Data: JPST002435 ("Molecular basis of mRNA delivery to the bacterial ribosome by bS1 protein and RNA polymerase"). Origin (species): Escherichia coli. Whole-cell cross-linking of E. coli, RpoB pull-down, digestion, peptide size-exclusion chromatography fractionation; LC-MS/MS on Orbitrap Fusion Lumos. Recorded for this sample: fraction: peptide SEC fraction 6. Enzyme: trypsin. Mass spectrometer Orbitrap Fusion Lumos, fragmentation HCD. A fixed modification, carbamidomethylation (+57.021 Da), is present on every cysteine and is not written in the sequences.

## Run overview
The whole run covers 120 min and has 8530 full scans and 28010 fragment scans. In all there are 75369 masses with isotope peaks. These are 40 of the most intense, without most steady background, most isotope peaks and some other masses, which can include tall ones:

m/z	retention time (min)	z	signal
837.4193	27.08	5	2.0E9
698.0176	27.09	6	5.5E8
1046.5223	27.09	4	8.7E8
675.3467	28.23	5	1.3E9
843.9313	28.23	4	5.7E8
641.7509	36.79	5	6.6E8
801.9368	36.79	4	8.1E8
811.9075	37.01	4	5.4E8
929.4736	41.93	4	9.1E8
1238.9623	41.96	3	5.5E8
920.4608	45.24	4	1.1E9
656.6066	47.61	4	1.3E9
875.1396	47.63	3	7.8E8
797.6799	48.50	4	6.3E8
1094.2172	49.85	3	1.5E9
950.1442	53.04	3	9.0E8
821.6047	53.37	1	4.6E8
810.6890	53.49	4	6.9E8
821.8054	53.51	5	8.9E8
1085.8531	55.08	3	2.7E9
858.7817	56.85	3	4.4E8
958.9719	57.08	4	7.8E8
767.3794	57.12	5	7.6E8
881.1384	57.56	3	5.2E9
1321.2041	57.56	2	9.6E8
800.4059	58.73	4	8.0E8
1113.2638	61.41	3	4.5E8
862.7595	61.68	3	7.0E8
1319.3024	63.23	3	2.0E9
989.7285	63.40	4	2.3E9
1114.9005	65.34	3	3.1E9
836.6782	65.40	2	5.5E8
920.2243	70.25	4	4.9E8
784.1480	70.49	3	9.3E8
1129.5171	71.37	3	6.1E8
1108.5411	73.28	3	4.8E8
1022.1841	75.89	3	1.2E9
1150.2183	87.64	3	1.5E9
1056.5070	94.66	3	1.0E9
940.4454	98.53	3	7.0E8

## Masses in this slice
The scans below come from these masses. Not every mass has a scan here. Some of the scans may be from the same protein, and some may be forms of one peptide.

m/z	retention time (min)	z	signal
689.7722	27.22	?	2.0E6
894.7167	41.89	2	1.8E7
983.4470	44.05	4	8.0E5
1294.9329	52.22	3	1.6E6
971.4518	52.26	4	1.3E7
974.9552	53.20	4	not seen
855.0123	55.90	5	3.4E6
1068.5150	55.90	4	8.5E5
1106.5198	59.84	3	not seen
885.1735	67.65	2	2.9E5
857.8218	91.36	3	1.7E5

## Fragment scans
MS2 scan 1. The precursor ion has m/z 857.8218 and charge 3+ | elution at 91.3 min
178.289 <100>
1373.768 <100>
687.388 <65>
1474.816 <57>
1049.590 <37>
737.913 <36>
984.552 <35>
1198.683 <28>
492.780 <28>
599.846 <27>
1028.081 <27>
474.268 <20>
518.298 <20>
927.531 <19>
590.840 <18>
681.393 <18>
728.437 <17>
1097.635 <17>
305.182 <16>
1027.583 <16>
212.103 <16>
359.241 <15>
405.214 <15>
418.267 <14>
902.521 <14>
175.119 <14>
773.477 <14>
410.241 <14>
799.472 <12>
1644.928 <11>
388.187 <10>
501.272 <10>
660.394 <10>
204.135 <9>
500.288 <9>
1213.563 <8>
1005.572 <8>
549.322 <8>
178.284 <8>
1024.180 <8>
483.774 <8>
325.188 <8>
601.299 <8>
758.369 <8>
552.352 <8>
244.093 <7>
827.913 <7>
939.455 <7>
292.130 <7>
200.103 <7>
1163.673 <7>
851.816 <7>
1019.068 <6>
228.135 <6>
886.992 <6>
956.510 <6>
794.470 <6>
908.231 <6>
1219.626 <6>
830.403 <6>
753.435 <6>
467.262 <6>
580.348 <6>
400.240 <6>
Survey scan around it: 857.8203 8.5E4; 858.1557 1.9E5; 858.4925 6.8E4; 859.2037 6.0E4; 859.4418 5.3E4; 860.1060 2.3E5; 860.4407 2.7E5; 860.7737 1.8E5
Peptide: QYLLPLAQGITPNIFELEILTGK [near certain]
Peak labels:
ion	m/z
int. AQ	200.103
y2	204.135
int. PN	212.103
int. NI	228.135
b2	292.130
y3	305.182
int. PNI	325.188
b3-NH3	388.187
b3	405.214
int. PLAQ	410.241
y4	418.267
int. PLAQG	467.262
b4-H2O	500.288
b4-NH3	501.272
b4	518.298
int. PLAQGI	580.348
int. PNIFE	601.299
y6	660.394
y12++	687.388
b6	728.437
y13++	737.913
y7	773.477
b7	799.472
precursor-H2O+++	851.816
y16++	886.992
y8	902.521
b8	927.531
b9	984.552
y19-NH3++	1019.068
y19++	1027.583
y19++ iso1	1028.081
y9	1049.590
b10	1097.635
b11	1198.683
y12	1373.768
y13	1474.816
y15	1644.928

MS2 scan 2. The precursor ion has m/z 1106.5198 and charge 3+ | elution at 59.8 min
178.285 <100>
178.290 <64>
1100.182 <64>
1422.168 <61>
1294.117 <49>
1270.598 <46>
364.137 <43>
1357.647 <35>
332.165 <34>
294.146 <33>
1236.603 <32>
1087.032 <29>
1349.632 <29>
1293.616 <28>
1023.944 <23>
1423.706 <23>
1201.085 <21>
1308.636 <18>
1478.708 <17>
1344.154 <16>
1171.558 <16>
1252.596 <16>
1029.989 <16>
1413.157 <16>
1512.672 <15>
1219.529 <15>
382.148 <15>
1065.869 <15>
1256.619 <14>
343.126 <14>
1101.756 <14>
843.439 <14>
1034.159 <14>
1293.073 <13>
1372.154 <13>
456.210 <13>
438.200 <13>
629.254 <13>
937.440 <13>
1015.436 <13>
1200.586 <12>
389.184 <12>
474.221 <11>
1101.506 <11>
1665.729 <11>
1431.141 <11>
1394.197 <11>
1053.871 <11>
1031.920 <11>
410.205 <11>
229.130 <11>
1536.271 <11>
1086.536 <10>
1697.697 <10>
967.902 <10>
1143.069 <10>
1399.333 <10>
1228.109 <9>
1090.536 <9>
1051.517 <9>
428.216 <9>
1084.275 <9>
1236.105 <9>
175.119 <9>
Peptide: ESGSIEQDADLIMFIYRDEVYHENSDLK picked at isotope +1 [very likely]
Peak labels:
ion	m/z
b4-H2O	343.126
b5-H2O	456.210
b5	474.221
y16++	1029.989
y26+++	1034.159
y17++	1086.536
y17++ iso1	1087.032
precursor-H2O+++	1100.182
y18++	1143.069
y19++	1200.586
y19++ iso1	1201.085
y20++	1236.105
y20++ iso1	1236.603
y21++	1293.616
y21++ iso1	1294.117
y22++	1357.647
y23-H2O++	1413.157
y23++	1422.168
y24++	1478.708

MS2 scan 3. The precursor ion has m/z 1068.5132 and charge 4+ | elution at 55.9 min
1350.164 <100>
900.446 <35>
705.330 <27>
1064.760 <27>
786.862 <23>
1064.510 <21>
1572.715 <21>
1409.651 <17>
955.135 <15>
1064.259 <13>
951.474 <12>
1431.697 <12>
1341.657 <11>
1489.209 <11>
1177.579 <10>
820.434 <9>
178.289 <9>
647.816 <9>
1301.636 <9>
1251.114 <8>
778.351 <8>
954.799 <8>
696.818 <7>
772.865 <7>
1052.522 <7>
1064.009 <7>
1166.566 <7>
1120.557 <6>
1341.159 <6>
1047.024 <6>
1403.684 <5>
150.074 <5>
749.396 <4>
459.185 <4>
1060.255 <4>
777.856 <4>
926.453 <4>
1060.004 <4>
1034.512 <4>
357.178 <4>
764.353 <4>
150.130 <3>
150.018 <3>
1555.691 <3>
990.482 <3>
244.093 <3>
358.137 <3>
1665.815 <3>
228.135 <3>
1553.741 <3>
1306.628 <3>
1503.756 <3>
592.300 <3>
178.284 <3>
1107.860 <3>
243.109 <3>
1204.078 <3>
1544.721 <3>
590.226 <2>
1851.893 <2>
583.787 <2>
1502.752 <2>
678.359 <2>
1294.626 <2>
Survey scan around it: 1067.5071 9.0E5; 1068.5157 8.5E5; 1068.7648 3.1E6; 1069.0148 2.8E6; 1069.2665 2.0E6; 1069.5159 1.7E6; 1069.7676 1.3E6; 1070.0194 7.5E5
Peptide: INELAHAAMTNQDYPTFNFLQWYVSEQHEEEKLFK [near certain]
Peak labels:
ion	m/z
b2	228.135
int. NQ	243.109
int. NE	244.093
b3	357.178
int. NQD	358.137
int. TNQD	459.185
b11++	583.787
b12++	647.816
b6	678.359
b13-NH3++	696.818
b13++	705.330
b7	749.396
b14-H2O++	777.856
b14-NH3++	778.351
b14++	786.862
b8	820.434
y21+++	900.446
y14++	926.453
b9	951.474
y22+++	954.799
y22+++ iso1	955.135
y15++	990.482
b10-H2O	1034.512
y16++	1047.024
b10	1052.522
precursor-H2O++++	1064.009
precursor-NH3++++	1064.259
precursor-NH3++++ iso1	1064.510
precursor-NH3++++ iso2	1064.760
y17++	1120.557
b11	1166.566
y18++	1177.579
y19++	1251.114
b12	1294.626
y20++	1301.636
y21-H2O++	1341.159
y21-NH3++	1341.657
y21++	1350.164
y11	1403.684
b13	1409.651
y22++	1431.697
y23++	1489.209
y12	1502.752
y12 iso1	1503.756
y24-NH3++	1544.721
b14-NH3	1555.691
b14	1572.715
y13	1665.815
y14	1851.893

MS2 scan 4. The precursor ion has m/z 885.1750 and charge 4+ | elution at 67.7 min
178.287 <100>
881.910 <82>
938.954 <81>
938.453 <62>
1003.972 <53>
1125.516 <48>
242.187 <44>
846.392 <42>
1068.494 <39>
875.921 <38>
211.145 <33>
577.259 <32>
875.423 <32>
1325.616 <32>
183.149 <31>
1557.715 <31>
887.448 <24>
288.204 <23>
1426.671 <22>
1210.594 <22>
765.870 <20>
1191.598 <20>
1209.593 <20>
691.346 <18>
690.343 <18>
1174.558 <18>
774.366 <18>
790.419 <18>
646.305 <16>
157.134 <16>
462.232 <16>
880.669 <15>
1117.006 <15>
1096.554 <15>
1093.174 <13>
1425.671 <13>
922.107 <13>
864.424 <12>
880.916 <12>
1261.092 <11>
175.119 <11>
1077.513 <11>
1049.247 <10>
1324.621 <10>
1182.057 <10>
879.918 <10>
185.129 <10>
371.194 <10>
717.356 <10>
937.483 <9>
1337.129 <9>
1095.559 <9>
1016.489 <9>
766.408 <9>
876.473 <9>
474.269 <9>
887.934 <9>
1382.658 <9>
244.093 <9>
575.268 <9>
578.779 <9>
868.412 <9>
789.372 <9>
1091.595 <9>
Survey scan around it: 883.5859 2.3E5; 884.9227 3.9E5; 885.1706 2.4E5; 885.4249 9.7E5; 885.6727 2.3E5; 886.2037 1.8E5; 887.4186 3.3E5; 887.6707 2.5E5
Peptide: ATSSDLAQIESALNEMIANNQDREAFNEADIR picked at isotope +1 [near certain]
Peak labels:
ion	m/z
int. LA-CO	157.134
y1	175.119
int. LA	185.129
int. NE	244.093
y2	288.204
int. QIE	371.194
y4	474.269
b6	575.268
b7	646.305
y6	717.356
b8	774.366
y13++	789.372
y14++	846.392
y7	864.424
precursor-NH3++++	880.669
precursor-NH3++++ iso1	880.916
y15++	881.910
b9	887.448
y16++	938.453
y16++ iso1	938.954
y17++	1003.972
b10	1016.489
y18++	1068.494
y19-NH3++	1117.006
y19++	1125.516
b12	1174.558
y20++	1182.057
y22++	1261.092
y23++	1325.616
b25++	1337.129

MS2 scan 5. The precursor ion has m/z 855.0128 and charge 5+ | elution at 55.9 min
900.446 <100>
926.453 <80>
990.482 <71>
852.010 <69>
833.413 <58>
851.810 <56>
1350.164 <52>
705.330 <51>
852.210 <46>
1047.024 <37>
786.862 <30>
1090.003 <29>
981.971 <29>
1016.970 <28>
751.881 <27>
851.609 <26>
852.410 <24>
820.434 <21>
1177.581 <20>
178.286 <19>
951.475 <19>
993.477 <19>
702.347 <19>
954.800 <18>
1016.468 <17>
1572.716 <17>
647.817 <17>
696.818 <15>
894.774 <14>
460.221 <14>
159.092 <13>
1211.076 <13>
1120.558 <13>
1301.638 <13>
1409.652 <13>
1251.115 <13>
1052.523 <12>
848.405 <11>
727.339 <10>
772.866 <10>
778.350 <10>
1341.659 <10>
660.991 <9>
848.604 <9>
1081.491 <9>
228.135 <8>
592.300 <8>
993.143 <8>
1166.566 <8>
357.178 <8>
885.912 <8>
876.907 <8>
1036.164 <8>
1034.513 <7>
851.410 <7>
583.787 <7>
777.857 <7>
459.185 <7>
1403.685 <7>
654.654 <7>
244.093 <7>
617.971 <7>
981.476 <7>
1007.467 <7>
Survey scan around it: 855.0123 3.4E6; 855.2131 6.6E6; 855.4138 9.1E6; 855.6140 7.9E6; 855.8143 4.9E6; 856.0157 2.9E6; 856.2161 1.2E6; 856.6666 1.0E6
Same neutral mass as scan 3, in a different charge state and at about the same time. Recurring here: scan 3's y16++, y17++, y18++, y19++, y20++, y21++, y21+++ and y22+++.
Peptide: INELAHAAMTNQDYPTFNFLQWYVSEQHEEEKLFK [near certain]
Peak labels:
ion	m/z
imm W	159.092
b2	228.135
int. NE	244.093
b3	357.178
int. TNQD	459.185
int. PTFN	460.221
b11++	583.787
y14+++	617.971
b12++	647.817
b13-NH3++	696.818
y11++	702.347
b13++	705.330
y12++	751.881
b14-H2O++	777.857
b14-NH3++	778.350
b14++	786.862
b8	820.434
y13++	833.413
precursor-H2O^5	851.410
precursor-NH3^5	851.609
precursor-NH3^5 iso1	851.810
precursor-NH3^5 iso2	852.010
precursor-NH3^5 iso3	852.210
b16-H2O++	876.907
b16++	885.912
y21+++	900.446
y14++	926.453
b9	951.475
y22+++	954.800
y15-H2O++	981.476
y15-NH3++	981.971
y15++	990.482
y23+++	993.143
y23+++ iso1	993.477
b18-H2O++	1007.467
b18++	1016.468
b18++ iso1	1016.970
b10-H2O	1034.513
y16++	1047.024
b10	1052.523
b19-NH3++	1081.491
b19++	1090.003
y17++	1120.558
b11	1166.566
y18++	1177.581
y19++	1251.115
y20++	1301.638
y21-NH3++	1341.659
y21++	1350.164
y11	1403.685
b13	1409.652
b14	1572.716

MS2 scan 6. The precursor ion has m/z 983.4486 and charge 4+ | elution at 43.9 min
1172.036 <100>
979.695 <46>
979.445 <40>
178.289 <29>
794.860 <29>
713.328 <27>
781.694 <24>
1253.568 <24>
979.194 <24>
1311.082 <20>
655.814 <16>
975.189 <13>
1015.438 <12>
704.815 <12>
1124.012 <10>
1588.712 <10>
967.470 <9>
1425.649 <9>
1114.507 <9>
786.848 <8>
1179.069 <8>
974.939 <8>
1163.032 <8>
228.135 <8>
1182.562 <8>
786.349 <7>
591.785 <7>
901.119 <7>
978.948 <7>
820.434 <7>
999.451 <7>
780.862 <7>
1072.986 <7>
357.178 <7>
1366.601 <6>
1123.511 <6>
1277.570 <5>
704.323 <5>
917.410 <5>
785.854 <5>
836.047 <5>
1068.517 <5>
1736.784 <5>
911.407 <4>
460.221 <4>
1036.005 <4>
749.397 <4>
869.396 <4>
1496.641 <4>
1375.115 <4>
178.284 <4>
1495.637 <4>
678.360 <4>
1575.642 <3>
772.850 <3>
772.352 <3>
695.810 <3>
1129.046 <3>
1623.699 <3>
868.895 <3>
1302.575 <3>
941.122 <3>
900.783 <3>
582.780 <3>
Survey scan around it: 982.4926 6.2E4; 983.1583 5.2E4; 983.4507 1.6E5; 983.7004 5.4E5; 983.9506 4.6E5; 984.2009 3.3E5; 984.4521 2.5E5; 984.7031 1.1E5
Relative to scan 3, the neutral mass is about 340.26 Da lighter. The peaks in common include that scan's b2, b3, b6, b7 and b8.
Peptide: INELAHAAM[Oxidation]TNQDYPTFNFLQW[Dioxidation]YVSEQHEEEK [very likely]
Peak labels:
ion	m/z
b2	228.135
b3	357.178
int. LQW[Dioxidation]	460.221
b11-H2O++	582.780
b11++	591.785
b12++	655.814
b6	678.360
b13-H2O++	704.323
b13-NH3++	704.815
b13++	713.328
b7	749.397
y18+++	781.694
b14-H2O++	785.854
b14-NH3++	786.349
b14-NH3++ iso1	786.848
b14++	794.860
b8	820.434
y19+++	836.047
y13++	868.895
y13++ iso1	869.396
b9	967.470
precursor-H2O++++	978.948
precursor-NH3++++	979.194
precursor-NH3++++ iso1	979.445
precursor-NH3++++ iso2	979.695
y15++	999.451
y8	1015.438
b10	1068.517
y16++	1072.986
y9	1114.507
y17++	1123.511
y17++ iso1	1124.012
y18-H2O++	1163.032
y18++	1172.036
b11	1182.562
y19++	1253.568
y10	1277.570
y20-NH3++	1302.575
y20++	1311.082
y21-NH3++	1366.601
y21++	1375.115
b13	1425.649
y11	1495.637
y11 iso1	1496.641
b14	1588.712
y12	1623.699
y13	1736.784

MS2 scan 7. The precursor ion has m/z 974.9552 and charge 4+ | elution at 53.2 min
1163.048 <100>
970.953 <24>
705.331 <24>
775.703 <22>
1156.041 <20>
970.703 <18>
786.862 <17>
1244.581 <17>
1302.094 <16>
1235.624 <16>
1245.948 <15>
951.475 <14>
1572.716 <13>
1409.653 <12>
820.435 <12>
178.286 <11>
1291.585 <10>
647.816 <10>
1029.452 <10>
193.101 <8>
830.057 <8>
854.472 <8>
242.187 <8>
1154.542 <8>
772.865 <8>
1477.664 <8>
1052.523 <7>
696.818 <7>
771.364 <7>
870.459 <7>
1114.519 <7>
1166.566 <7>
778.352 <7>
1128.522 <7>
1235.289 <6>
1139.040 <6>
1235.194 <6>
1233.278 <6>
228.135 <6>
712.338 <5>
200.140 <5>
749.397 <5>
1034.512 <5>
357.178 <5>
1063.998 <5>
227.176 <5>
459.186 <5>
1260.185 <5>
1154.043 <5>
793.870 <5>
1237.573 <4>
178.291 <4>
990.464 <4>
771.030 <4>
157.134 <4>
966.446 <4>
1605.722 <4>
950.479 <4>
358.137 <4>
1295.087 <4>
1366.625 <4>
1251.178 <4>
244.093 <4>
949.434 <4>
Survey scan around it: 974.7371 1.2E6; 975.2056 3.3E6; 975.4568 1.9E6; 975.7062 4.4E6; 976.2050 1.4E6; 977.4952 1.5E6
Peptide: INELAHAAMTNQDYPTFNFLQWYVSEQHE[Methyl]EEK [long shot]; else INELAHAAMTNQDYPTFNFLQWYVSE[Methyl]QHEEEK [long shot]; else INELAHAAMTNQDYPTFNFLQWYVSEQHEE[Methyl]EK [long shot]; else INELAHAAMTNQDYPTFNFLQWYVSEQHEEE[Methyl]K [long shot]
Too few site-determining ions to place the modification firmly.
Peak labels, assuming the first:
ion	m/z
a2	200.140
b2	228.135
int. NE	244.093
b3	357.178
int. NQD	358.137
int. TNQD	459.186
b12++	647.816
b13-NH3++	696.818
b13++	705.331
b7	749.397
y18+++	775.703
b14-NH3++	778.352
b14++	786.862
b8	820.435
y19+++	830.057
b9	951.475
precursor-NH3++++	970.703
precursor-NH3++++ iso1	970.953
y15++	990.464
y8	1029.452
b10-H2O	1034.512
b10	1052.523
y16++	1063.998
y17++	1114.519
y9	1128.522
y18-H2O++	1154.043
y18-NH3++	1154.542
y18++	1163.048
b11	1166.566
y19++	1244.581
y10	1291.585
y20++	1302.094
b13	1409.653
y11	1477.664
b14	1572.716
y12	1605.722

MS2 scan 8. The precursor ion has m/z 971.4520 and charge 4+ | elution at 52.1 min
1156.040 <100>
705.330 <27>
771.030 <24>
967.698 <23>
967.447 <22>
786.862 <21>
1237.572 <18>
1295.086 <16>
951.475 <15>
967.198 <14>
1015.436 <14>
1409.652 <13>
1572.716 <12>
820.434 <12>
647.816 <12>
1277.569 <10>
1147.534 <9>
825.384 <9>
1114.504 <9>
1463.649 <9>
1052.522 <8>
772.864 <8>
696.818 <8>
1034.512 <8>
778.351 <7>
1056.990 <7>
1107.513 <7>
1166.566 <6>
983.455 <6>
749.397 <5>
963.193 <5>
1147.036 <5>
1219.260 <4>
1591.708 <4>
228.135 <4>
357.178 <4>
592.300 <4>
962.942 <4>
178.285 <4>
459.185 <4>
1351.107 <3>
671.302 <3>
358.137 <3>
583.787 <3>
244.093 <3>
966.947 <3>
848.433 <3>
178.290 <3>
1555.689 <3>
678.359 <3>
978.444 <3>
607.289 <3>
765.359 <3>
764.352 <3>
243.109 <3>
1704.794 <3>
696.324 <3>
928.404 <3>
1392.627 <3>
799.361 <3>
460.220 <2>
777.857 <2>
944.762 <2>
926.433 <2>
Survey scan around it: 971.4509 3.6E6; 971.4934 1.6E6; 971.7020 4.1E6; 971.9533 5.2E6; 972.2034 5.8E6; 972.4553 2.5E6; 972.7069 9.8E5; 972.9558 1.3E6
Relative to scan 3, the neutral mass is about 388.24 Da lighter. Shared peaks include that scan's b10, b11, b11++, b12++, b13, b13++, b14 and b14++. Shifted by that mass, divided by the ion's charge: that scan's y11 to 1015.436 (y8 here), y12 to 1114.504 (y9 here), y13 to 1277.569 (y10 here), y14 to 1463.649 (y11 here), y17++ to 926.433 (y14++ here).
Peptide: INELAHAAMTNQDYPTFNFLQWYVSEQHEEEK [near certain]
Peak labels:
ion	m/z
b2	228.135
int. NQ	243.109
int. NE	244.093
b3	357.178
int. NQD	358.137
int. TNQD	459.185
int. PTFN	460.220
b11++	583.787
int. PTFNF	607.289
b12++	647.816
y5	671.302
b6	678.359
b13-H2O++	696.324
b13-NH3++	696.818
b13++	705.330
b7	749.397
y18+++	771.030
b14-H2O++	777.857
b14-NH3++	778.351
b14++	786.862
y6	799.361
b8	820.434
y19+++	825.384
y14++	926.433
y7	928.404
b9	951.475
precursor-H2O++++	966.947
precursor-NH3++++	967.198
precursor-NH3++++ iso1	967.447
precursor-NH3++++ iso2	967.698
y15++	983.455
y8	1015.436
b10-H2O	1034.512
b10	1052.522
y16++	1056.990
y17++	1107.513
y9	1114.504
y18-H2O++	1147.036
y18-NH3++	1147.534
y18++	1156.040
b11	1166.566
y19++	1237.572
y10	1277.569
y20++	1295.086
b13-NH3	1392.627
b13	1409.652
y11	1463.649
b14-NH3	1555.689
b14	1572.716
y12	1591.708
y13	1704.794

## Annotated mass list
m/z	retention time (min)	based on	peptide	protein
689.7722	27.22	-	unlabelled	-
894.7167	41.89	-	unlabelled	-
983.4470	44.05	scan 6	INELAHAAM[Oxidation]TNQDYPTFNFLQW[Dioxidation]YVSEQHEEEK	ftnA
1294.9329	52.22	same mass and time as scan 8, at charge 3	INELAHAAMTNQDYPTFNFLQWYVSEQHEEEK	ftnA
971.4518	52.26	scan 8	INELAHAAMTNQDYPTFNFLQWYVSEQHEEEK	ftnA
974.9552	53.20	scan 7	INELAHAAMTNQDYPTFNFLQWYVSEQHE[Methyl]EEK (site uncertain)	ftnA
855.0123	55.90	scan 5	INELAHAAMTNQDYPTFNFLQWYVSEQHEEEKLFK	ftnA
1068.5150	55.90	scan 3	INELAHAAMTNQDYPTFNFLQWYVSEQHEEEKLFK	ftnA
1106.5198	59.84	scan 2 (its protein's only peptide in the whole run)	ESGSIEQDADLIMFIYRDEVYHENSDLK picked at isotope +1	dnaB (rests on one peptide)
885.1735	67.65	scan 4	ATSSDLAQIESALNEMIANNQDREAFNEADIR picked at isotope +1	dgoR
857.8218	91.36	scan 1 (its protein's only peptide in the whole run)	QYLLPLAQGITPNIFELEILTGK	pdxK (rests on one peptide)

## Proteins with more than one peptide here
- Scans 3, 5, 6, 7 and 8: 2 peptides of Bacterial non-heme ferritin (ftnA, P0A9A0). These scans cover residues 101-135 of its 165 residues.